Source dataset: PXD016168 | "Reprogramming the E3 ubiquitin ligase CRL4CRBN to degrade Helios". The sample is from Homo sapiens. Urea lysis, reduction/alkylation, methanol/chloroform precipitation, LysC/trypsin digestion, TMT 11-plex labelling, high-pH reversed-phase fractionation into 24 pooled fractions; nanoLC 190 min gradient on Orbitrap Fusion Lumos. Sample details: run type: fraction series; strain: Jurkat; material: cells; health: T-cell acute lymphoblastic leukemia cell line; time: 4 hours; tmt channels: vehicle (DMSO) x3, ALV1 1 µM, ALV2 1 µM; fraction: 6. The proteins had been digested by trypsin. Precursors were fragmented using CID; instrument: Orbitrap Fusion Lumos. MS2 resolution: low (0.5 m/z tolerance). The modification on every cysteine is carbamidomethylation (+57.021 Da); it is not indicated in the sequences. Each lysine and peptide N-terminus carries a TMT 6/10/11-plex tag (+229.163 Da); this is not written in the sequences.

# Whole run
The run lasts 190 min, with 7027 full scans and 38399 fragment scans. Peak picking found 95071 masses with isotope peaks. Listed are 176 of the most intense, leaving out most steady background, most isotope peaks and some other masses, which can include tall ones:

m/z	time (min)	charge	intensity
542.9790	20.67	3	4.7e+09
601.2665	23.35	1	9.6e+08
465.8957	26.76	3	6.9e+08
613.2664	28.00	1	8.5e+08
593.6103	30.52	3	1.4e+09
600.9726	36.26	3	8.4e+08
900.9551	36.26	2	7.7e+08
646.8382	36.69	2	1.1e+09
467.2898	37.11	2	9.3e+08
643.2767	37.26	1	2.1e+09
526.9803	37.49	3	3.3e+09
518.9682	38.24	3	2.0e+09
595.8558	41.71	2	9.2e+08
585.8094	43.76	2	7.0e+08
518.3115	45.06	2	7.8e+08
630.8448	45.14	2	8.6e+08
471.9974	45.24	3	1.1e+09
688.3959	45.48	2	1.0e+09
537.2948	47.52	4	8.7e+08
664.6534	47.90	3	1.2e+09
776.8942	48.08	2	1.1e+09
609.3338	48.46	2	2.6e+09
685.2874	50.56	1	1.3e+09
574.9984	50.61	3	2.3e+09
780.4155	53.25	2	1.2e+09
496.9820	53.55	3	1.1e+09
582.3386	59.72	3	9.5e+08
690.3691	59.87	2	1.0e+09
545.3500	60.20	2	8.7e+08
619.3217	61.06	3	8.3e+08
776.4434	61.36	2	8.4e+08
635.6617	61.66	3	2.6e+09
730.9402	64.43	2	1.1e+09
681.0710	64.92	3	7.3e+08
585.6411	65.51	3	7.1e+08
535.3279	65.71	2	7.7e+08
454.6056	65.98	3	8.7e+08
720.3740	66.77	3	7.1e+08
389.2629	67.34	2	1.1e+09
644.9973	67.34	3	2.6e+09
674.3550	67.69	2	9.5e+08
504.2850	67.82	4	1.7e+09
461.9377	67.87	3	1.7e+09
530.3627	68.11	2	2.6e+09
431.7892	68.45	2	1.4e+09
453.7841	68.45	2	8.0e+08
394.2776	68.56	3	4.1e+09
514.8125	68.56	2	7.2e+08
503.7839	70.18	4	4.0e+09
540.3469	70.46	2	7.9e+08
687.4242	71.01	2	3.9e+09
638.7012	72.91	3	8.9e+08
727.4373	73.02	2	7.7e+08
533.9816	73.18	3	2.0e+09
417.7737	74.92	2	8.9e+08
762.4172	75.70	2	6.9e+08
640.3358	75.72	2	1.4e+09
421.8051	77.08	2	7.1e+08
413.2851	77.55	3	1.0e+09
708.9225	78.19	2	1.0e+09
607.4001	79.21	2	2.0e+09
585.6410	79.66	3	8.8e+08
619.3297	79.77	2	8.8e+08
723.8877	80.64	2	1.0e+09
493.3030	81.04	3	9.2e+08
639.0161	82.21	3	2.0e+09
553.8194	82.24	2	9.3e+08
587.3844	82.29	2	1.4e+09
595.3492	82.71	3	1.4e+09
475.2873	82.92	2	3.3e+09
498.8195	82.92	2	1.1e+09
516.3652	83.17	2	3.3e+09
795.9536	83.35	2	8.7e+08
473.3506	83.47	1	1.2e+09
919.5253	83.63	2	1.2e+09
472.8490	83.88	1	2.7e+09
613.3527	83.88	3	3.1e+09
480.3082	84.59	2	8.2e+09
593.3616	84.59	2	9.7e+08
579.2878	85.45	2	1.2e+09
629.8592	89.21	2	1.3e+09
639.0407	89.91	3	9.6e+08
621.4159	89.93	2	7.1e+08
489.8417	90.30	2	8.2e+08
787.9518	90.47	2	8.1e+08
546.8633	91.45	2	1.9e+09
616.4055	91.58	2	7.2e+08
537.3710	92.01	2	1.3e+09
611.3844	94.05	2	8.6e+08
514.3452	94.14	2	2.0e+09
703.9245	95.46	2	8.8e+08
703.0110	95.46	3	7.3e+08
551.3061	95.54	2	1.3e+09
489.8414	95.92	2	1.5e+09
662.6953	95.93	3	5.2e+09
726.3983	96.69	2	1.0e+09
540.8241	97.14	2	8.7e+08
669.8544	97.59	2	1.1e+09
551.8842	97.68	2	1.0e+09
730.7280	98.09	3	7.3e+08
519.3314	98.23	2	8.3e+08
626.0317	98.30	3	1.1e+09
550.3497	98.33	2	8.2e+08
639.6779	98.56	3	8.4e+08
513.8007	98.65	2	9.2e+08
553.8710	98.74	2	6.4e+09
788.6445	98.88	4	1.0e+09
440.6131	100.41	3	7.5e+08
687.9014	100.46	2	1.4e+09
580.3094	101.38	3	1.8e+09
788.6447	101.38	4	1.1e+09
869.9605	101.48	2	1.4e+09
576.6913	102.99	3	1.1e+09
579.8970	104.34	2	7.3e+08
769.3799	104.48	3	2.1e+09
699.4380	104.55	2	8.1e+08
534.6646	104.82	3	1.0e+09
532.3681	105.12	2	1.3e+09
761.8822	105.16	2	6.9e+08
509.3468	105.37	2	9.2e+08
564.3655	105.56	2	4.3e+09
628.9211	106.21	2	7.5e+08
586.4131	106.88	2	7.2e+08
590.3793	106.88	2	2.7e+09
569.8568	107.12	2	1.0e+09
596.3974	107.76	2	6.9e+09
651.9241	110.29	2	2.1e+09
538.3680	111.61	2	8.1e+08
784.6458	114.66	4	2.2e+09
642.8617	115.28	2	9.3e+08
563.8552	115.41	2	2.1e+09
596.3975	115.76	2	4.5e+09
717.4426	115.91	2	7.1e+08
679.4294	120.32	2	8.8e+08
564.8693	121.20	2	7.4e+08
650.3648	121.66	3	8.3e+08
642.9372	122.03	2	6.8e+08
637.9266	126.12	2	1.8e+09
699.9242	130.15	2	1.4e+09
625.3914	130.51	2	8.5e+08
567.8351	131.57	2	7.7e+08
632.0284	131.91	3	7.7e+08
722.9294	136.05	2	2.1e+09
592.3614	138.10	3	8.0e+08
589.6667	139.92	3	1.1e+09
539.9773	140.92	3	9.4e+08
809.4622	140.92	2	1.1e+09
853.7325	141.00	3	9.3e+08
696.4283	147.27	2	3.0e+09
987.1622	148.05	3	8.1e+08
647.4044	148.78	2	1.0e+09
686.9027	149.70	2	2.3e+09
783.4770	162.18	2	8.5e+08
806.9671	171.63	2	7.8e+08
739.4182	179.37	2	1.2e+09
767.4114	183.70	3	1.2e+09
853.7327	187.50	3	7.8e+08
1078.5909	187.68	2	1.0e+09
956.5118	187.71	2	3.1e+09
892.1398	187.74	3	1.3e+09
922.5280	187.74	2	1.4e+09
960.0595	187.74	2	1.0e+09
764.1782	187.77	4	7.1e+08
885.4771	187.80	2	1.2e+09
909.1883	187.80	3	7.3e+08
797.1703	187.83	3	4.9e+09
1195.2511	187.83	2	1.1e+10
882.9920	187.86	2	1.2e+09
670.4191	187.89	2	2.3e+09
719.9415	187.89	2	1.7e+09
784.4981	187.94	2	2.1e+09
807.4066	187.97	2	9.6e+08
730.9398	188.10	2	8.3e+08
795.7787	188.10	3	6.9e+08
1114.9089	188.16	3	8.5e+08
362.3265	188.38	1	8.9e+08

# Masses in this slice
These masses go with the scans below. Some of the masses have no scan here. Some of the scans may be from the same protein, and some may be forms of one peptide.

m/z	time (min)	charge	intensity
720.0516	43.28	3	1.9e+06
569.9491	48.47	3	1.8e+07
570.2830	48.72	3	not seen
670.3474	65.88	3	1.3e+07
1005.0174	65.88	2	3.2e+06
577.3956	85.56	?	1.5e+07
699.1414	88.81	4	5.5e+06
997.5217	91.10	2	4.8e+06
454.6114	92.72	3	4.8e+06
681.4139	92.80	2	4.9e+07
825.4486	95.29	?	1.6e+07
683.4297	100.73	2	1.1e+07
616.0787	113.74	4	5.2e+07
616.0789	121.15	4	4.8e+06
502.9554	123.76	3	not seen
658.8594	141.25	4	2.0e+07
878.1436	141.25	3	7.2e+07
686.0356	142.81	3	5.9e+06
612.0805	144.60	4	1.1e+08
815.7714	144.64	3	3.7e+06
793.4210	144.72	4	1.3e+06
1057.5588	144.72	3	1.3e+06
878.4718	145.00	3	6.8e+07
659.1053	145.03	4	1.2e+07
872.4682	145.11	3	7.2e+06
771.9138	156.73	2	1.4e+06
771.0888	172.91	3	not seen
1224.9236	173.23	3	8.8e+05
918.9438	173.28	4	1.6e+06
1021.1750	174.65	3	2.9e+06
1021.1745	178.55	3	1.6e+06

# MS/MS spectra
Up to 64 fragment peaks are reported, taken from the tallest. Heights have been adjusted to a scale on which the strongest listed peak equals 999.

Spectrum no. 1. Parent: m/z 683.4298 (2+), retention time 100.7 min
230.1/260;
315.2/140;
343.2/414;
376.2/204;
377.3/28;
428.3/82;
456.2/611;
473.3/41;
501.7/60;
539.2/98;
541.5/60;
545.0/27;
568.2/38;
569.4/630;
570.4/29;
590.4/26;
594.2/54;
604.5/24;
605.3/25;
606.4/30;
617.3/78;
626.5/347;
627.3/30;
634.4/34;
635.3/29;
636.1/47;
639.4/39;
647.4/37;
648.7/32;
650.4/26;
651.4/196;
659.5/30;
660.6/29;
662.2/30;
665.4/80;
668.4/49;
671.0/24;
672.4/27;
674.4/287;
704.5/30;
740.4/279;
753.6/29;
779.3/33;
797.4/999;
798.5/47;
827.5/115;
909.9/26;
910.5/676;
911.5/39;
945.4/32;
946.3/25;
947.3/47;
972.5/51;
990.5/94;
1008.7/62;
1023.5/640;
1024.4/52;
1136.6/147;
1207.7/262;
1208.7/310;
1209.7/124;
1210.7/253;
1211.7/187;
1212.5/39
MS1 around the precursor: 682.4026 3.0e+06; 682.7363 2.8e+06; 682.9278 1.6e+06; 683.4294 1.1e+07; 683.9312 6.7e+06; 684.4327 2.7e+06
Potential peptides: {"LLLGGGSYK": 0.99}
Fragment ions: y1 +K = 376.2, y2 +Y = 539.2, y5 +GGS = 740.4, y6 +G = 797.4, y7 +L = 910.5, y8 +L = 1023.5, b1 +L = 343.2, b2 +L = 456.2, b3 +L = 569.4, b4 +G = 626.5, b7 +GGS = 827.5, b8 +Y = 990.5, y6-18 = 779.3, b8-18 = 972.5, a1 = 315.2, a2 = 428.3, a3 = 541.5, y4-18 or b5-18 = 665.4, precursor-18^2 = 674.4, y1 isotope = 377.3, b3 isotope = 570.4, b4 isotope = 627.3, y6 isotope = 798.5, y7 isotope = 911.5, y8 isotope = 1024.4

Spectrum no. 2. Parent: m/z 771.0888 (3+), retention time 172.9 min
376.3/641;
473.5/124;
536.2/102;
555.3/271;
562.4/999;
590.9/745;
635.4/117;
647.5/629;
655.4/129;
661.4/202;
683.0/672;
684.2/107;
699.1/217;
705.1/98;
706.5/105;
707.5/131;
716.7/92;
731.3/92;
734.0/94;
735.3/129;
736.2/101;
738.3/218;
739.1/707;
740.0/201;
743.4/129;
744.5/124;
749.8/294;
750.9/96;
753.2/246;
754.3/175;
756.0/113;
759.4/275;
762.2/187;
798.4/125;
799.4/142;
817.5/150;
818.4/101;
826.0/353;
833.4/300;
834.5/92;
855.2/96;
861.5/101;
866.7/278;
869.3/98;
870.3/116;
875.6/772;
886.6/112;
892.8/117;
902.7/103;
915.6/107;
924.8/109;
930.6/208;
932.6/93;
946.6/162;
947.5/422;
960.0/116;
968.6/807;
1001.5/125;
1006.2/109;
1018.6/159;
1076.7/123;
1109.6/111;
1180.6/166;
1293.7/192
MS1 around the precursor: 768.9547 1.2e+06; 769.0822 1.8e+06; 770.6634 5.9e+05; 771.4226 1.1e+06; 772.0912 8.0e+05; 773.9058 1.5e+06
Potential peptides: {"APVSAYQYALANGDVWK": 0.99}
Fragment ions: y1 +K = 376.3, y2 +W = 562.4, y3 +V = 661.4, y5 +GD = 833.4, y6 +N = 947.5, y7 +A = 1018.6, y16^2 = 1006.2, b5 = 655.4, b7 +YQ = 946.6, b8 +Y = 1109.6, b8^2 = 555.3, b9 +A = 1180.6, b9^2 = 590.9, b10 +L = 1293.7, b10^2 = 647.5, b11^2 +A = 683.0, b14^2 +NGD = 826.0, b15^2 +V = 875.6, b16^2 +W = 968.6, y7-17 = 1001.5, y4-17 or b13-18^2 = 759.4, y5 isotope = 834.5

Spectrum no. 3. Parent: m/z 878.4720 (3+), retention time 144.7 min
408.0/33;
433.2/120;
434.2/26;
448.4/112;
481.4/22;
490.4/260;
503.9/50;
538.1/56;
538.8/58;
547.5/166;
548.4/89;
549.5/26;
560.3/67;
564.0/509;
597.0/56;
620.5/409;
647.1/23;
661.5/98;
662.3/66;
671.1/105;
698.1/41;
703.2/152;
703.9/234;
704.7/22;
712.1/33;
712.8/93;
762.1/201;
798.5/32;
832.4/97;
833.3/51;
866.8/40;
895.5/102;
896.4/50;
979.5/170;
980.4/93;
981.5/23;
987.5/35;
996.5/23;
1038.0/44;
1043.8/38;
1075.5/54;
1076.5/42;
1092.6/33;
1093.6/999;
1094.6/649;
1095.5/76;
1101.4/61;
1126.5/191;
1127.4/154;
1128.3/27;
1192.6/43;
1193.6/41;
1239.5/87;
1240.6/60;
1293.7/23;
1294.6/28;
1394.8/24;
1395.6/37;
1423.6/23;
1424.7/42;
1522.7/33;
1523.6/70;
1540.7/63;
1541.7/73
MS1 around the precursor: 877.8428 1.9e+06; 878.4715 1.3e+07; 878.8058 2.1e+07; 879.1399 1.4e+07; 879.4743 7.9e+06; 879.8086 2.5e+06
Potential peptides: {"NTN[Deamidated]GSQFFITTVPTPHLDGK": 0.85, "N[Deamidated]TNGSQFFITTVPTPHLDGK": 0.10, "NTNGSQ[Deamidated]FFITTVPTPHLDGK": 0.05}
Fragment ions, taking the likeliest candidate: y2 +GK = 433.2, y4 +LD = 661.5, y5 +H = 798.5, y6 +P = 895.5, y6^2 = 448.4, y7 +T = 996.5, y8 +P = 1093.6, y8^2 = 547.5, y9 +V = 1192.6, y9^2 = 597.0, y10 +T = 1293.7, y11 +T = 1394.8, y11^2 = 698.1, b3 +NTN[Deamidated] = 560.3, b6 +GSQ = 832.4, b7 +F = 979.5, b7^2 = 490.4, b8 +F = 1126.5, b8^2 = 564.0, b9 +I = 1239.5, b9^2 = 620.5, b10^2 +T = 671.1, b12 +TV = 1540.7, b17^2 = 1043.8, y8-18 = 1075.5, b12-18^2 = 762.1, b11-18^2 or b11-17^2 = 712.8, y2 isotope = 434.2, b6 isotope = 833.3, y6 isotope = 896.4, b7 isotope = 980.4, y8-18 isotope = 1076.5, y8 isotope = 1094.6, b8 isotope = 1127.4, b9 isotope = 1240.6, b12 isotope = 1541.7

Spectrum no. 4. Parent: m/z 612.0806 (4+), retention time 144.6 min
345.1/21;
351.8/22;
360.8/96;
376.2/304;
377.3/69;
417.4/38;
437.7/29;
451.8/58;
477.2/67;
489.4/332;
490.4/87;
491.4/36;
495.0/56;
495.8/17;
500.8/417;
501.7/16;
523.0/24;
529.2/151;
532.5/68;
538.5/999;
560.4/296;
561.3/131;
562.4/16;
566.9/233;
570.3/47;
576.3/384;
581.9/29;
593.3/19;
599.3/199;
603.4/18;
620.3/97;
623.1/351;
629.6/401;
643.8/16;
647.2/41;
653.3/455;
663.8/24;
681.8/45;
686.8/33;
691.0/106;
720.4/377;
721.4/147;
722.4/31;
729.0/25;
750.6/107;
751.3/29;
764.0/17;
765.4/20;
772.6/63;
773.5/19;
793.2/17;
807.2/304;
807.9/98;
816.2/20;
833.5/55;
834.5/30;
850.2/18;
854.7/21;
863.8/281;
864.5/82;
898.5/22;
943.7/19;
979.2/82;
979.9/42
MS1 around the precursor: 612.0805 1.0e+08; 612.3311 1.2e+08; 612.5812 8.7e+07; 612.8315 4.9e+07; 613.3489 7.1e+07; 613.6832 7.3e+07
Potential peptides: {"MSIFGHSMGGHGALICALK": 0.99}
Fragment ions: y1 +K = 376.2, y2 +L = 489.4, y3 +A = 560.4, y4 +C = 720.4, y4^2 = 360.8, y5 +I = 833.5, y12^2 = 729.0, b5 = 765.4, b13^2 = 750.6, b13^3 = 500.8, b14^2 +L = 807.2, b14^3 = 538.5, b15^2 +I = 863.8, b15^3 = 576.3, b17^2 +CA = 979.2, b17^3 = 653.3, b18^3 +L = 691.0, y1 isotope = 377.3, y2 isotope = 490.4, y4 isotope = 721.4, y5 isotope = 834.5

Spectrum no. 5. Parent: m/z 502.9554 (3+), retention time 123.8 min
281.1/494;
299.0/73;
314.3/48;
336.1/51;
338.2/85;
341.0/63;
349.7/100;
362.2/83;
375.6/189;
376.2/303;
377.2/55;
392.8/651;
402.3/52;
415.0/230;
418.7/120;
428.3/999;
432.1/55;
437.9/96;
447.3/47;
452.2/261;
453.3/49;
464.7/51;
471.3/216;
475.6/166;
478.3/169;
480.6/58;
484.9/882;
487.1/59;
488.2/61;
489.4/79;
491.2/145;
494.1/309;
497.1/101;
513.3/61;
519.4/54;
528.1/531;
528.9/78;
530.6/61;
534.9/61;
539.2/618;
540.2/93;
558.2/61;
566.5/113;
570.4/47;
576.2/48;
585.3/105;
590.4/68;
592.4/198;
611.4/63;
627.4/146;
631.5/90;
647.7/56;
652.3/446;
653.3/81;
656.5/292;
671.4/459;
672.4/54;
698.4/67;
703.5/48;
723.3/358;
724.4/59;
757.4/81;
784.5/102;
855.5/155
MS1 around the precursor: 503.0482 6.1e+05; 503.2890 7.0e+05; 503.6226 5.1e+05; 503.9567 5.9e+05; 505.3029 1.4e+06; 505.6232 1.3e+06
Potential peptides: {"AADALIAISNYR": 0.99}
Fragment ions: y2 +YR = 338.2, y3 +N = 452.2, y4 +S = 539.2, y5 +I = 652.3, y6 +A = 723.3, y6^2 = 362.2, y7^2 +I = 418.7, b4 = 558.2, b5 +L = 671.4, b6 +I = 784.5, b6^2 = 392.8, b7 +A = 855.5, b7^2 = 428.3, b8^2 +I = 484.9, b9^2 +S = 528.1, b10^2 +N = 585.3, y8^2 or b8-18^2 = 475.6, precursor-18^3 = 497.1, y3 isotope = 453.3, y5 isotope = 653.3, b5 isotope = 672.4, y6 isotope = 724.4

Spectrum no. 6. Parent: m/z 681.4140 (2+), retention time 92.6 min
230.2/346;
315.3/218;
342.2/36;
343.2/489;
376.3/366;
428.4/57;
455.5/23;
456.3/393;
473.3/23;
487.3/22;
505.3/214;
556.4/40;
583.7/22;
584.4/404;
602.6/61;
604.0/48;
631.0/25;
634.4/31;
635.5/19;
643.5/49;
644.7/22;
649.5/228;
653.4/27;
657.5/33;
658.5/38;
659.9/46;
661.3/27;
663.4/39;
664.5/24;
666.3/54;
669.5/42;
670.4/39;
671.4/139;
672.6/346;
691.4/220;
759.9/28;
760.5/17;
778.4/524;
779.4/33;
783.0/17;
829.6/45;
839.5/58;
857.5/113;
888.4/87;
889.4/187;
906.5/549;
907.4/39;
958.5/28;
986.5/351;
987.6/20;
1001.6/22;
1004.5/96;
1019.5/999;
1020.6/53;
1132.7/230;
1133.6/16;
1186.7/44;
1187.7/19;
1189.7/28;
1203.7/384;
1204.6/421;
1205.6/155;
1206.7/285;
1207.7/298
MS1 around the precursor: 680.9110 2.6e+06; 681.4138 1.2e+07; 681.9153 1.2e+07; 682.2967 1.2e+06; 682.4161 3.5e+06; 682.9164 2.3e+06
Potential peptides: {"IIQSWEK": 0.99}
Fragment ions: y1 +K = 376.3, y2 +E = 505.3, y3 +W = 691.4, y4 +S = 778.4, y5 +Q = 906.5, y6 +I = 1019.5, b1 +I = 343.2, b2 +I = 456.3, b3 +Q = 584.4, b4 +S = 671.4, b5 +W = 857.5, b6 +E = 986.5, y2-18 = 487.3, y5-18 = 888.4, y5-17 = 889.4, y6-18 = 1001.6, b4-18 = 653.4, b5-18 = 839.5, a1 = 315.3, a2 = 428.4, a3 = 556.4, a4 = 643.5, a5 = 829.6, precursor-18^2 = 672.6, y4 isotope = 779.4, y5 isotope = 907.4, b6 isotope = 987.6, y6 isotope = 1020.6

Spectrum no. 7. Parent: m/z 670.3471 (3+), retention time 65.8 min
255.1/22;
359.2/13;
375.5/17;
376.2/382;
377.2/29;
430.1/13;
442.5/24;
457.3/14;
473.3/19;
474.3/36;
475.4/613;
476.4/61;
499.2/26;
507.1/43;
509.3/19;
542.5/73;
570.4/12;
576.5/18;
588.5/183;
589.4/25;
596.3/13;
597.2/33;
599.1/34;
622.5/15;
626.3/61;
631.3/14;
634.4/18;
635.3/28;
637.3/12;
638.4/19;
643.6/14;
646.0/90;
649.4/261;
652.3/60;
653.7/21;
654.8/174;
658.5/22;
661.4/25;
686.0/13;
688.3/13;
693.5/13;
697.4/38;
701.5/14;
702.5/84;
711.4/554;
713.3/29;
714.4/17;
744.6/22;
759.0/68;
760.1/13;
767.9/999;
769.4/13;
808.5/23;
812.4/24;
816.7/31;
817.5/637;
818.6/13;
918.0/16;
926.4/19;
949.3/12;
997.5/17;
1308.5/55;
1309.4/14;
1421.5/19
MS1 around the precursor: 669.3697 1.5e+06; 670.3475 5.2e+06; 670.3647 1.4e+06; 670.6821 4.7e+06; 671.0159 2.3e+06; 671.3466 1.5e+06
Potential peptides: {"ENGTGNM[Oxidation]DEDLLVK": 0.99}
Fragment ions: y1 +K = 376.2, y2 +V = 475.4, y3 +L = 588.5, y5 +DL = 816.7, y9^2 = 661.4, b9^2 = 597.2, b10 +D = 1308.5, b10^2 = 654.8, b11^2 +L = 711.4, b12^2 +L = 767.9, b13^2 +V = 817.5, b10-18^2 = 646.0, b11-18^2 = 702.5, b12-18^2 = 759.0, b13-18^2 = 808.5, y1 isotope = 377.2, y2 isotope = 476.4, y3 isotope = 589.4, b10 isotope = 1309.4

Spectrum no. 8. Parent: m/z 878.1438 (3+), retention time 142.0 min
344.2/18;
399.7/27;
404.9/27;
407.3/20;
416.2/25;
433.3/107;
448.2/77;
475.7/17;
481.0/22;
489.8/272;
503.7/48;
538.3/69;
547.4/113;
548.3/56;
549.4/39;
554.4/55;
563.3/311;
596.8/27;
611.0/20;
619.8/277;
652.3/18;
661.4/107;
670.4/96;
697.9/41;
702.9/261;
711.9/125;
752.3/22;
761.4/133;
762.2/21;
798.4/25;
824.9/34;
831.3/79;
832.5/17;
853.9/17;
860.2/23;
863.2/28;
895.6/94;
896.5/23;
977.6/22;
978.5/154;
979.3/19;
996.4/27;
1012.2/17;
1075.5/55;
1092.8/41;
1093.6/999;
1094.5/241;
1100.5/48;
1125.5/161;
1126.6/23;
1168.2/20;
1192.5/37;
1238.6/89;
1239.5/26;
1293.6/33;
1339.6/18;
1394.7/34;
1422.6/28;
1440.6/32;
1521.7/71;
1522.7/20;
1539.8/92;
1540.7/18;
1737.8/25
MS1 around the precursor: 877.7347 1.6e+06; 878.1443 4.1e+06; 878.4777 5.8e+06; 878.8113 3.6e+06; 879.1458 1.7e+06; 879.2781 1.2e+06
Against scan 3, this peptide measures about 0.98 Da lighter. Recurring here: that scan's y7, y8, y8^2, y9, y9^2, y10, y11 and y11^2.
Potential peptides: {"NTNGSQFFITTVPTPHLDGK": 0.99}
Fragment ions: y2 +GK = 433.3, y4 +LD = 661.4, y5 +H = 798.4, y5^2 = 399.7, y6 +P = 895.6, y6^2 = 448.2, y7 +T = 996.4, y8 +P = 1093.6, y8^2 = 547.4, y9 +V = 1192.5, y9^2 = 596.8, y10 +T = 1293.6, y11 +T = 1394.7, y11^2 = 697.9, b1 +N = 344.2, b6 = 831.3, b7 +F = 978.5, b8 +F = 1125.5, b8^2 = 563.3, b9 +I = 1238.6, b9^2 = 619.8, b10 +T = 1339.6, b10^2 = 670.4, b11 +T = 1440.6, b12 +V = 1539.8, b14 +PT = 1737.8, b18^2 = 1100.5, y8-18 = 1075.5, b11-18^2 = 711.9, b12-18 = 1521.7, b12-18^2 = 761.4, b16-18^2 = 977.6, b7^2 or y7-18^2 = 489.8, b6 isotope = 832.5, y6 isotope = 896.5, b7 isotope = 979.3, b8 isotope = 1126.6, b9 isotope = 1239.5, b12 isotope = 1540.7

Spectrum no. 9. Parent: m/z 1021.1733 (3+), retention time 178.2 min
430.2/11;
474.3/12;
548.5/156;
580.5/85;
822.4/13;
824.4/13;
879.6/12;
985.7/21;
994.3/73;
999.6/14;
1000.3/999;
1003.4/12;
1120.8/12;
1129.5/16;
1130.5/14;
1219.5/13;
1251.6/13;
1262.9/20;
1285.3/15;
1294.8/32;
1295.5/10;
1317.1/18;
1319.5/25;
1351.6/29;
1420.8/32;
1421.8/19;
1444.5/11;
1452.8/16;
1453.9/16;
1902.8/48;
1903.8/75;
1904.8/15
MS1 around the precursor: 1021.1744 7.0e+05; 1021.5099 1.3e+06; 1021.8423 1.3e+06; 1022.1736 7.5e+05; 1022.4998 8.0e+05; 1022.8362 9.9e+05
Potential peptides: {"MLSGGFGYSPFLSITDGNM[Oxidation]PGTRPASR": 0.90}
Fragment ions: y11^2 = 580.5, y25^2 = 1294.8, y26^2 +L = 1351.6, b2 +ML = 474.3, b6 = 822.4, b9 +GYS = 1129.5, b16 = 1902.8, b9 isotope = 1130.5

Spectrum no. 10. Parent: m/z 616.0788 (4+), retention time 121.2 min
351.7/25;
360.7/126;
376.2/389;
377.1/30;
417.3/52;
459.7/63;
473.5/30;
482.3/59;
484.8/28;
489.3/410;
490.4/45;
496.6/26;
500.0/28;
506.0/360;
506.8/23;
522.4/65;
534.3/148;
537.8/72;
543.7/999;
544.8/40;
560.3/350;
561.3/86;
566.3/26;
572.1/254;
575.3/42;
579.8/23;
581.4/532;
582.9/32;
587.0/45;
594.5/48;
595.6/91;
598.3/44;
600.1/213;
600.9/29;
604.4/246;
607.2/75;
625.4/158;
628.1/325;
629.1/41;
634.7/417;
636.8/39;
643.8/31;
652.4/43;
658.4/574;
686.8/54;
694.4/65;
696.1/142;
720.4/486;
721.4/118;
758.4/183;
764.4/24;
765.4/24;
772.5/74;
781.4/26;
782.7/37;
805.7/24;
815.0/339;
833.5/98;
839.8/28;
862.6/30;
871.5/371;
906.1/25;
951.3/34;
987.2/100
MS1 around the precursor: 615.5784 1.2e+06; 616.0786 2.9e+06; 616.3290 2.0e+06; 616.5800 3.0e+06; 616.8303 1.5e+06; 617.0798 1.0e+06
Against scan 4, the neutral mass is about 15.99 Da heavier. The peaks in common include scan 4's y1, y2, y3, y4, y4^2 and y5. Shifted by that mass, divided by the ion's charge: that scan's b5 to 781.4, b13^2 to 758.4, b13^3 to 506.0, b14^2 to 815.0, b14^3 to 543.7.
Potential peptides: {"M[Oxidation]SIFGHSMGGHGALICALK": 0.95}
Fragment ions: y1 +K = 376.2, y2 +L = 489.3, y3 +A = 560.3, y4 +C = 720.4, y4^2 = 360.7, y5 +I = 833.5, y13^2 = 772.5, b5 = 781.4, b11^2 = 694.4, b13^2 +GA = 758.4, b13^3 = 506.0, b14^2 +L = 815.0, b14^3 = 543.7, b15^2 +I = 871.5, b15^3 = 581.4, b17^2 +CA = 987.2, b17^3 = 658.4, y10^2 or b16^3 = 634.7, b18^3 or y18^3 = 696.1, y2 isotope = 490.4, y3 isotope = 561.3, y4 isotope = 721.4

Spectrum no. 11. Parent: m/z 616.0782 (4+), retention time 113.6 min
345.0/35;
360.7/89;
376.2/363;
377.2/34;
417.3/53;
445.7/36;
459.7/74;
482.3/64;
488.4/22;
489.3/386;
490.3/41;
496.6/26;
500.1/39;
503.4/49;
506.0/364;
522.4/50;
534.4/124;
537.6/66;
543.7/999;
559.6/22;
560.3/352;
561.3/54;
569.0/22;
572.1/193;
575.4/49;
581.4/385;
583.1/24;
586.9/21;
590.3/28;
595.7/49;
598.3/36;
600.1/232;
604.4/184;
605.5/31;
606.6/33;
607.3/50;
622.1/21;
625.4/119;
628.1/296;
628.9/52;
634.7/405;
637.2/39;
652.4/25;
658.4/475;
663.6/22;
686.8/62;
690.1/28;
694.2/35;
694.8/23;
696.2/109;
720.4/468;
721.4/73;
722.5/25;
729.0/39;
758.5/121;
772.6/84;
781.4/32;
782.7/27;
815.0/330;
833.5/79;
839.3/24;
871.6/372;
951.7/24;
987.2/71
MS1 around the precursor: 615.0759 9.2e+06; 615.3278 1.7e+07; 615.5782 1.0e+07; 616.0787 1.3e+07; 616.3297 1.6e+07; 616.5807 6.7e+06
Same precursor as scan 10, but 8 min earlier. Recurring here: that scan's b17^3, y1, y2, y3, y4, y4^2, y5 and y13^2.
Potential peptides: {"M[Oxidation]SIFGHSMGGHGALICALK": 0.98}
Fragment ions: y1 +K = 376.2, y2 +L = 489.3, y3 +A = 560.3, y4 +C = 720.4, y4^2 = 360.7, y5 +I = 833.5, y12^2 = 729.0, y13^2 +S = 772.6, b5 = 781.4, b13^2 = 758.5, b13^3 = 506.0, b14^2 +L = 815.0, b14^3 = 543.7, b15^2 +I = 871.6, b15^3 = 581.4, b17^3 +CA = 658.4, y10^2 or b16^3 = 634.7, y2 isotope = 490.3, y3 isotope = 561.3, y4 isotope = 721.4

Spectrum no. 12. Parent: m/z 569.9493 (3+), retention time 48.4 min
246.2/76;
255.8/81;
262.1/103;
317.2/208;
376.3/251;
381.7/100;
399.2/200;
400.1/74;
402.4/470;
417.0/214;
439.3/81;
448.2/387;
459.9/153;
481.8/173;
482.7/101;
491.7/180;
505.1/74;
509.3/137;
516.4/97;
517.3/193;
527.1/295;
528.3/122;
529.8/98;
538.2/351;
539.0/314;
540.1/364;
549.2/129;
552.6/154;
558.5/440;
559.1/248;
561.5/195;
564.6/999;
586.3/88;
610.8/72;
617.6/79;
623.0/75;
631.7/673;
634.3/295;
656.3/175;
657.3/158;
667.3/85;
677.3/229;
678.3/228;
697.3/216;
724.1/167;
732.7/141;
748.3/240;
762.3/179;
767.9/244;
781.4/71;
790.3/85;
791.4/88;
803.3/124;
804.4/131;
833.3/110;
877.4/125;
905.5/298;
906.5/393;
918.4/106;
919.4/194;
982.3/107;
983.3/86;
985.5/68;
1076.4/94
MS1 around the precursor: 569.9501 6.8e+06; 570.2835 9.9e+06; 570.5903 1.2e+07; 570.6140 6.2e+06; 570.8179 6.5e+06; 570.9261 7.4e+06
Potential peptides: {"ISSCLDFEQHSR": 0.99}
Fragment ions: y2 +SR = 262.1, y3 +H = 399.2, y4 +Q = 527.1, y5 +E = 656.3, y6 +F = 803.3, y6^2 = 402.4, y7 +D = 918.4, y7^2 = 459.9, y8^2 +L = 516.4, b3 +ISS = 517.3, b4 +C = 677.3, b5 +L = 790.3, b6 +D = 905.5, b10^2 = 724.1, y3 isotope = 400.1, y4 isotope = 528.3

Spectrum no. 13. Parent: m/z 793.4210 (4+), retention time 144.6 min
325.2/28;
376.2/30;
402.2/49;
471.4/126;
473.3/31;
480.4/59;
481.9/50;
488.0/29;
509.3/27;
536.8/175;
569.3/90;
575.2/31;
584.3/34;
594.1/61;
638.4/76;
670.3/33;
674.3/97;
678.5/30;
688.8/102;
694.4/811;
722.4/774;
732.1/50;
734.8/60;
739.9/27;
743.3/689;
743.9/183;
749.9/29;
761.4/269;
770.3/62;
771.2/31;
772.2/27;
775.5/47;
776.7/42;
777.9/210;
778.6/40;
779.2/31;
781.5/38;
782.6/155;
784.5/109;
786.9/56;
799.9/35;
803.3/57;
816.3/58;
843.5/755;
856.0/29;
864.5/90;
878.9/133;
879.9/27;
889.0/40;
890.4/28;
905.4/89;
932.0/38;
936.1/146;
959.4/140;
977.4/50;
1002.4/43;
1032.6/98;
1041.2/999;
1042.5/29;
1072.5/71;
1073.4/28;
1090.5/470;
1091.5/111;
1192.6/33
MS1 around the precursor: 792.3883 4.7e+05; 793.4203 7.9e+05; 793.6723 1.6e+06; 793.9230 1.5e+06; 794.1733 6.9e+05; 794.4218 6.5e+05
Potential peptides: {"EESVESSLPLNAIEPCVICQGRPK": 0.99}
Fragment ions: y1 +K = 376.2, y2 +P = 473.3, y10^2 = 722.4, y12^2 +IE = 843.5, y13^2 +A = 878.9, y14^2 +N = 936.1, y16^2 +PL = 1041.2, y16^3 = 694.4, y18^3 +SL = 761.4, b3 +EES = 575.2, b4 +V = 674.3, b5 +E = 803.3, b6 +S = 890.4, b7 +S = 977.4, b8 +L = 1090.5, b12^2 = 743.3, b13^2 +I = 799.9, b14^2 +E = 864.5, b17^2 +PCV = 1042.5, b7-18 = 959.4, b8-18 = 1072.5, b8-18 isotope = 1073.4, b8 isotope = 1091.5

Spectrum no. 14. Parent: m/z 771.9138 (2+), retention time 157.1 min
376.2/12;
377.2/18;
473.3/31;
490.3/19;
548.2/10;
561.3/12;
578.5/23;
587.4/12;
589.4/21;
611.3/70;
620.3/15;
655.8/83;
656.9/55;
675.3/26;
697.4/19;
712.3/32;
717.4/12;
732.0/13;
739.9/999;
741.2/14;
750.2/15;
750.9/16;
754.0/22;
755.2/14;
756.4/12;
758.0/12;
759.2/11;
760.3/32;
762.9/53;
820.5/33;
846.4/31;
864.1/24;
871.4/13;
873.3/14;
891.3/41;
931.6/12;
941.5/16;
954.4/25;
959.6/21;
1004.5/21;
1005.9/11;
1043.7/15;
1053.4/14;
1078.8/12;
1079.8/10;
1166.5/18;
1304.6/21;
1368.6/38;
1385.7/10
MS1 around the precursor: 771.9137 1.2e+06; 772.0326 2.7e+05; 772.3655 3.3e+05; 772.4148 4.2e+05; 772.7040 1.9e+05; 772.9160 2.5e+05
Potential peptides: {"FLVQEIM[Oxidation]FDR": 0.90}
Fragment ions: y7 = 954.4, b3 +FLV = 589.4, b5 +QE = 846.4, b6 +I = 959.6, b9 +M[Oxidation]FD = 1368.6, b2-17 = 473.3, precursor-18^2 = 762.9

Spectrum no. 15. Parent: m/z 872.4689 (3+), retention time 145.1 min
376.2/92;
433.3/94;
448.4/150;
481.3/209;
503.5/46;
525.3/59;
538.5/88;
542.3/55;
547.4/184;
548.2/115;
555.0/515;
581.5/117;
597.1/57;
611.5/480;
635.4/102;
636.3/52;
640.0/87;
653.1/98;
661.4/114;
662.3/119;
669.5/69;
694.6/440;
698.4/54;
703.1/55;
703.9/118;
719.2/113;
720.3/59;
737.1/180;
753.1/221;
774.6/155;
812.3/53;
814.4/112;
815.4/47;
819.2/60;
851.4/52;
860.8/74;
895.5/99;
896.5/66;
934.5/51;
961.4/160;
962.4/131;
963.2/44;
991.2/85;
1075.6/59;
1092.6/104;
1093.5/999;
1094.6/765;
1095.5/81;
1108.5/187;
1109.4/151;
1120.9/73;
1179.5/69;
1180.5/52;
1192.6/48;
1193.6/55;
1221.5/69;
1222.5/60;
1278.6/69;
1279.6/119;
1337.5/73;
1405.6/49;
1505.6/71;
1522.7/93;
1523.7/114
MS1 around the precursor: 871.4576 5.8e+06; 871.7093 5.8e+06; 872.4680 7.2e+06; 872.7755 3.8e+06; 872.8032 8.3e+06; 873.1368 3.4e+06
Potential peptides: {"N[Ammonia-loss]TNGSQFFITTVPTPHLDGK": 0.45, "NTN[Ammonia-loss]GSQFFITTVPTPHLDGK": 0.25}
Fragment ions, taking the likeliest candidate: y1 +K = 376.2, y2 +G = 433.3, y4 +LD = 661.4, y6 +PH = 895.5, y6^2 = 448.4, y8 +PT = 1093.5, y8^2 = 547.4, y9 +V = 1192.6, b3 +N[Ammonia-loss]TN = 542.3, b6 +GSQ = 814.4, b7 +F = 961.4, b7^2 = 481.3, b8 +F = 1108.5, b8^2 = 555.0, b9 +I = 1221.5, b9^2 = 611.5, b10^2 +T = 662.3, b12 +TV = 1522.7, b14^2 +PT = 860.8, y8-18 = 1075.6, b3-17 = 525.3, b10-18^2 = 653.1, b11-18 = 1405.6, b12-18^2 = 753.1, a9 = 1193.6, b6 isotope = 815.4, y6 isotope = 896.5, b8 isotope = 1109.4, b9 isotope = 1222.5

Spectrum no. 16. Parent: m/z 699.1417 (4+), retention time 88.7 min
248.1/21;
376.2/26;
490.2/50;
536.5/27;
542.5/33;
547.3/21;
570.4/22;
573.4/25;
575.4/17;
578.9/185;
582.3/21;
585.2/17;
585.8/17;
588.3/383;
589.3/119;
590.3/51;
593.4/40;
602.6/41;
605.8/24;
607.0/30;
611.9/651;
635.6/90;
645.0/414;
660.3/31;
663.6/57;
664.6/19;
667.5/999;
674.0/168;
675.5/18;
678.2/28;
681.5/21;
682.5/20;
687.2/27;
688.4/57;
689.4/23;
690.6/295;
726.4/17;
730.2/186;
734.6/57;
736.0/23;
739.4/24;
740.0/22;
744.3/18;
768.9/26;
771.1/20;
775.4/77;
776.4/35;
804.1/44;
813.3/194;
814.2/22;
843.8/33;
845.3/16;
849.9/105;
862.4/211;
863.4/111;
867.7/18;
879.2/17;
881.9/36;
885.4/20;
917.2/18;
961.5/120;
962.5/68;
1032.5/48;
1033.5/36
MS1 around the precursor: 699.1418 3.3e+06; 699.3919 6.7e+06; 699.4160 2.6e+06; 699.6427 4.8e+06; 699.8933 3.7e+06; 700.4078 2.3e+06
Potential peptides: no confident match

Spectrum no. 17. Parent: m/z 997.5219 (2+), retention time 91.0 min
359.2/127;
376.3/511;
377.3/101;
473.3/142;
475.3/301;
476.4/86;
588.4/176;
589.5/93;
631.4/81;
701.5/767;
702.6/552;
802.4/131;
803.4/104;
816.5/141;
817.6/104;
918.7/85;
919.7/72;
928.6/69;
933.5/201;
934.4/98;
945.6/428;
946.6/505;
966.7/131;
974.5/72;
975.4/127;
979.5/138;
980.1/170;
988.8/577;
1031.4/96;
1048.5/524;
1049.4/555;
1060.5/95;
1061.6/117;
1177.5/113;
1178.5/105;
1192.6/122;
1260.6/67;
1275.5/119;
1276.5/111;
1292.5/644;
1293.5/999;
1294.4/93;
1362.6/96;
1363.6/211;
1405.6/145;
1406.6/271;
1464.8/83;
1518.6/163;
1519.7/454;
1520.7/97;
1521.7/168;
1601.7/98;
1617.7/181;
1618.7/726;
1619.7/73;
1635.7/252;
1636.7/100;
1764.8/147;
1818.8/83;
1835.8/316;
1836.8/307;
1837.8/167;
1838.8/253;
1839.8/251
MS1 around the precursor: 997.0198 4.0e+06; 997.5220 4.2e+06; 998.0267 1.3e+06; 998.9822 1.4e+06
Potential peptides: {"ENGTGNMDEDLLVK isolated at M+1": 0.98}
Fragment ions: y1 +K = 376.3, y2 +V = 475.3, y3 +L = 588.4, y4 +L = 701.5, y5 +D = 816.5, y6 +E = 945.6, y7 +D = 1060.5, y10 +GNM = 1362.6, b1 +E = 359.2, b2 +N = 473.3, b4 +GT = 631.4, b6 +GN = 802.4, b7 +M = 933.5, b8 +D = 1048.5, b9 +E = 1177.5, b10 +D = 1292.5, b11 +L = 1405.6, b12 +L = 1518.6, b13 +V = 1617.7, y6-17 = 928.6, b8-17 = 1031.4, b10-17 = 1275.5, y1 isotope = 377.3, y2 isotope = 476.4, b7 isotope = 934.4, b9 isotope = 1178.5, b10-17 isotope = 1276.5

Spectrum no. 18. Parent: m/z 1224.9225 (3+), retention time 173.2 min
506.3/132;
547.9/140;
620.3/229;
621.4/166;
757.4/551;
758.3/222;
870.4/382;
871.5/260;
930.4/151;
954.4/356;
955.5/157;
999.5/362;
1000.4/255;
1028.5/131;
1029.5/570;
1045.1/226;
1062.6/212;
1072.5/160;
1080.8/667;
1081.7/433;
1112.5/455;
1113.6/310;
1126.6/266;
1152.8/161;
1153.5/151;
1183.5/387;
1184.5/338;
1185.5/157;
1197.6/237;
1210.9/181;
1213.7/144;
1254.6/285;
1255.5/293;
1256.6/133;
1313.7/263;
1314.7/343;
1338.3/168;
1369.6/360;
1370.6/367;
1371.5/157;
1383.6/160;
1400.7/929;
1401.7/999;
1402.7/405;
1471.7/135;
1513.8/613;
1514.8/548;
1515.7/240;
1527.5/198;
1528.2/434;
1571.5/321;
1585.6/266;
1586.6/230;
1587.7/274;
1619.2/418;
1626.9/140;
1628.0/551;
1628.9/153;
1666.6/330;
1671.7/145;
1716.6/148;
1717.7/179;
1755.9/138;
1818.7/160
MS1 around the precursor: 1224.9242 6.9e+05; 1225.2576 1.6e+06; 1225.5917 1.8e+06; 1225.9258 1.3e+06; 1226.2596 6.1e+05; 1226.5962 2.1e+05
Potential peptides: {"IYCCGAGTAADTDMTTQLISSNLELHSLSTGR": 0.99}
Fragment ions: y6 = 620.3, y7 +H = 757.4, y8 +L = 870.4, y9 +E = 999.5, y12 +SNL = 1313.7, y13 +S = 1400.7, y14 +I = 1513.8, y15 +L = 1626.9, y21^2 = 1152.8, b2 +IY = 506.3, b6 = 954.4, b9 +GTA = 1183.5, b10 +A = 1254.6, b11 +D = 1369.6, b13 +TD = 1585.6, b14 +M = 1716.6, b18^2 = 1080.8, b26^2 = 1527.5, y13-17 = 1383.6, b8 or y10 = 1112.5, y7 isotope = 758.3, y8 isotope = 871.5, b6 isotope = 955.5, y9 isotope = 1000.4, b9 isotope = 1184.5, b11 isotope = 1370.6, y14 isotope = 1514.8, b13 isotope = 1586.6, b14 isotope = 1717.7

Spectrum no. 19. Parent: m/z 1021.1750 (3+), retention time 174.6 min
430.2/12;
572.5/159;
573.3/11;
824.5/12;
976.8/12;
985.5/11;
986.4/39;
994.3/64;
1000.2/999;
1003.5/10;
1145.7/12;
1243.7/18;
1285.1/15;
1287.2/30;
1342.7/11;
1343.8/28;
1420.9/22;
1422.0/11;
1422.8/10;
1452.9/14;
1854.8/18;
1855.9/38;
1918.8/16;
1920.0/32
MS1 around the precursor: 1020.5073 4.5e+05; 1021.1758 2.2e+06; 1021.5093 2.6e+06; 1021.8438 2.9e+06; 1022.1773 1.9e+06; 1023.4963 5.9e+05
Potential peptides: {"M[Oxidation]LSGGFGYSPFLSITDGNMPGTRPASR": 0.60}
Fragment ions: y4 = 430.2, y11^2 = 572.5, b16 = 1918.8, y19-17^2 = 994.3

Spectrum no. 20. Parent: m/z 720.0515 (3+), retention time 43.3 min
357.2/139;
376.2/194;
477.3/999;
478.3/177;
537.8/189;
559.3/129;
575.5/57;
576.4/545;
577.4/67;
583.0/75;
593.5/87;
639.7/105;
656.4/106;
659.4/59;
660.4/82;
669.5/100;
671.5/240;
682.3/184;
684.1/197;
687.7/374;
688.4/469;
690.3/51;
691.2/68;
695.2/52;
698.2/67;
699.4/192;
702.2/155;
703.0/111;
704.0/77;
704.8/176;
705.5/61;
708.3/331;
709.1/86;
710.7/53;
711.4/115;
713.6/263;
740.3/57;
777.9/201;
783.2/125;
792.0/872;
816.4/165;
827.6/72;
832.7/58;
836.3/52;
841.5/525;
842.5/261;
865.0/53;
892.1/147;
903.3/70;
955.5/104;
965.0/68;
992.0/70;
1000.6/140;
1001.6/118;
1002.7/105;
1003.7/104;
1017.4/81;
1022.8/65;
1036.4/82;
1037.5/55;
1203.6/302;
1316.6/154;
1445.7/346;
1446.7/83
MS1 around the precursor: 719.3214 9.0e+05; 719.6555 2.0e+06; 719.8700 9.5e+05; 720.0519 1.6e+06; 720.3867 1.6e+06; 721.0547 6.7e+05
Potential peptides: {"SLEQESNGEIEHVTK": 0.99}
Fragment ions: y1 +K = 376.2, y2 +T = 477.3, y3 +V = 576.4, y4 +H = 713.6, y4^2 = 357.2, y5 +E = 842.5, y6 +I = 955.5, y13^2 = 865.0, b3 +SLE = 559.3, b5 +QE = 816.4, b6 +S = 903.3, b7 +N = 1017.4, b8^2 +G = 537.8, b9 +E = 1203.6, b10 +I = 1316.6, b11 +E = 1445.7, b12^2 +H = 792.0, b13^2 +V = 841.5, b14^2 +T = 892.1, b9-18^2 = 593.5, y2 isotope = 478.3, y3 isotope = 577.4, b11 isotope = 1446.7

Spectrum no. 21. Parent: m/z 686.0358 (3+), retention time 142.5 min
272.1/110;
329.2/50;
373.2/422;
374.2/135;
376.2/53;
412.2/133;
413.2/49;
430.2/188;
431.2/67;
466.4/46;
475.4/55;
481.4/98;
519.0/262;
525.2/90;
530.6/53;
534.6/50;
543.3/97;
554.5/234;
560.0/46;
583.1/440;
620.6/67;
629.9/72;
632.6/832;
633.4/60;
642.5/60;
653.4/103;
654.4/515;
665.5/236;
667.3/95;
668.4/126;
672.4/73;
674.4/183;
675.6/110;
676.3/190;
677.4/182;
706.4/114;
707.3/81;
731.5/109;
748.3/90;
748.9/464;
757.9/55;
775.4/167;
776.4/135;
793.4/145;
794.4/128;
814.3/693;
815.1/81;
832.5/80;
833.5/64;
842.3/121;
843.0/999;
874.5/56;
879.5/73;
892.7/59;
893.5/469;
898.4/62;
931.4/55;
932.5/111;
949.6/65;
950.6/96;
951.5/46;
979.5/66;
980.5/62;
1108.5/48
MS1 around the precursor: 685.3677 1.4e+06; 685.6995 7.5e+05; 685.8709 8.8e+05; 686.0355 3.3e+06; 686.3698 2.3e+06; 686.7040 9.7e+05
Potential peptides: {"SISDVTFGAGVSYIGTPR": 0.99}
Fragment ions: y2 +PR = 272.1, y3 +T = 373.2, y4 +G = 430.2, y5 +I = 543.3, y6 +Y = 706.4, y7 +S = 793.4, y9 +GV = 949.6, y9^2 = 475.4, b5 = 731.5, b6 +T = 832.5, b7 +F = 979.5, b9^2 +GA = 554.5, b10^2 +G = 583.1, b11^2 +V = 632.6, b12^2 +S = 676.3, b15^2 +YIG = 842.3, y5-18 = 525.2, y7-18 = 775.4, y8-18 = 874.5, y13-18^2 = 654.4, y4-18 or b2-18 = 412.2, y16^2 or b14^2 = 814.3, b17-18^2 or y9-17 = 932.5, y3 isotope = 374.2, y4 isotope = 431.2

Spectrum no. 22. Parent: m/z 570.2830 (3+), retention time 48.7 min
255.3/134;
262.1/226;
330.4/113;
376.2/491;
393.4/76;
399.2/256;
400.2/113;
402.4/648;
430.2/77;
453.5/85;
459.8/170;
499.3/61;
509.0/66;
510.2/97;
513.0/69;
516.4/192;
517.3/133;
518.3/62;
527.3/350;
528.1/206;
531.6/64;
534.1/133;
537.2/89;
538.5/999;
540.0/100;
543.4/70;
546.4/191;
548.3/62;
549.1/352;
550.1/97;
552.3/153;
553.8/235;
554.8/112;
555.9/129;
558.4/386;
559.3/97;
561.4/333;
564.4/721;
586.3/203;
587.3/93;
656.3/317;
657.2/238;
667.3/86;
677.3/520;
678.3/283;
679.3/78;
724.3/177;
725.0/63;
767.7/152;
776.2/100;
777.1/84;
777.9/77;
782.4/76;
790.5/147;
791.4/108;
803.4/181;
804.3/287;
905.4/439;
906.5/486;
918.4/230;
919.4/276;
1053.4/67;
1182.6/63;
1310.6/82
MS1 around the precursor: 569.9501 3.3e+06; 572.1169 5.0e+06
Potential peptides: {"ISSCLDFEQHSR isolated at M+1": 0.99}
Fragment ions: y2 +SR = 262.1, y3 +H = 399.2, y4 +Q = 527.3, y5 +E = 656.3, y6 +F = 803.4, y6^2 = 402.4, y7 +D = 918.4, y7^2 = 459.8, y8^2 +L = 516.4, b2 +IS = 430.2, b4 +SC = 677.3, b5 +L = 790.5, b6 +D = 905.4, b6^2 = 453.5, b10^2 = 724.3, b11^2 +S = 767.7, y4-17 = 510.2, y6-18^2 = 393.4, b3-18 = 499.3, b4 isotope = 678.3

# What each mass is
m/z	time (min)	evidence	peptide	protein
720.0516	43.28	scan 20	SLEQESNGEIEHVTK	NCAPD3
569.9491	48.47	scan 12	ISSCLDFEQHSR	HERC2
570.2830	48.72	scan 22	ISSCLDFEQHSR isolated at M+1	HERC2
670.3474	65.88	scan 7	ENGTGNM[Oxidation]DEDLLVK	NCAPD3
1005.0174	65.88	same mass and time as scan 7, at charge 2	ENGTGNM[Oxidation]DEDLLVK	NCAPD3
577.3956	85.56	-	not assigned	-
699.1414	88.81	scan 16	not assigned	-
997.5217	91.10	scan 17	ENGTGNMDEDLLVK isolated at M+1	NCAPD3
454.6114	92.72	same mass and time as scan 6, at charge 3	IIQSWEK	NCAPD3
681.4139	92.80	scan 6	IIQSWEK	NCAPD3
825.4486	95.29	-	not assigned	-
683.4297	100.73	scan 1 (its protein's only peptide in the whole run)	LLLGGGSYK	GFI1 (rests on one peptide)
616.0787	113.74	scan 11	M[Oxidation]SIFGHSMGGHGALICALK	ESD
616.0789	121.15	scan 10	M[Oxidation]SIFGHSMGGHGALICALK	ESD
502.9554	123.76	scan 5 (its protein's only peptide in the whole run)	AADALIAISNYR	MTMR4 (rests on one peptide)
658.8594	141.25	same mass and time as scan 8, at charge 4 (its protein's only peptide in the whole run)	NTNGSQFFITTVPTPHLDGK	PPID (rests on one peptide)
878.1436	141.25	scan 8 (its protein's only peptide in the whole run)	NTNGSQFFITTVPTPHLDGK	PPID (rests on one peptide)
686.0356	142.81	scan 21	SISDVTFGAGVSYIGTPR	NCAPD3
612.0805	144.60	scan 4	MSIFGHSMGGHGALICALK	ESD
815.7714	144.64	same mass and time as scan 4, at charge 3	MSIFGHSMGGHGALICALK	ESD
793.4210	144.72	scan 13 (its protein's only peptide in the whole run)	EESVESSLPLNAIEPCVICQGRPK	MDM2 (rests on one peptide)
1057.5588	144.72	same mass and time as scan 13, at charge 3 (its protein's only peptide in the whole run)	EESVESSLPLNAIEPCVICQGRPK	MDM2 (rests on one peptide)
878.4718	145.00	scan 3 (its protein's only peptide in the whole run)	NTN[Deamidated]GSQFFITTVPTPHLDGK (site uncertain)	PPID (rests on one peptide)
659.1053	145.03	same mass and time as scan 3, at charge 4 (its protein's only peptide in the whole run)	NTN[Deamidated]GSQFFITTVPTPHLDGK (site uncertain)	PPID (rests on one peptide)
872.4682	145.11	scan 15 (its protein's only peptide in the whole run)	N[Ammonia-loss]TNGSQFFITTVPTPHLDGK (only a guess)	PPID, if the peptide is right (rests on one peptide)
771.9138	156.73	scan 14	FLVQEIM[Oxidation]FDR	NCAPD3
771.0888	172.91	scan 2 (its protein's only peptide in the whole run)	APVSAYQYALANGDVWK	PPP1R16B (rests on one peptide)
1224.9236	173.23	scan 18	IYCCGAGTAADTDMTTQLISSNLELHSLSTGR	PSMB7
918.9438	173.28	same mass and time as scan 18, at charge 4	IYCCGAGTAADTDMTTQLISSNLELHSLSTGR	PSMB7
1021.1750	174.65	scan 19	M[Oxidation]LSGGFGYSPFLSITDGNMPGTRPASR (uncertain)	MLF2, if the peptide is right
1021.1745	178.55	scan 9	MLSGGFGYSPFLSITDGNM[Oxidation]PGTRPASR	MLF2

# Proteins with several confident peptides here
- Scans 6, 7, 14, 17, 20 and 21: 5 peptides of Condensin-2 complex subunit D3 (NCAPD3, P42695). These scans cover residues 443-452, 737-743, 842-855, 1396-1410 and 1419-1436 of its 1498 residues.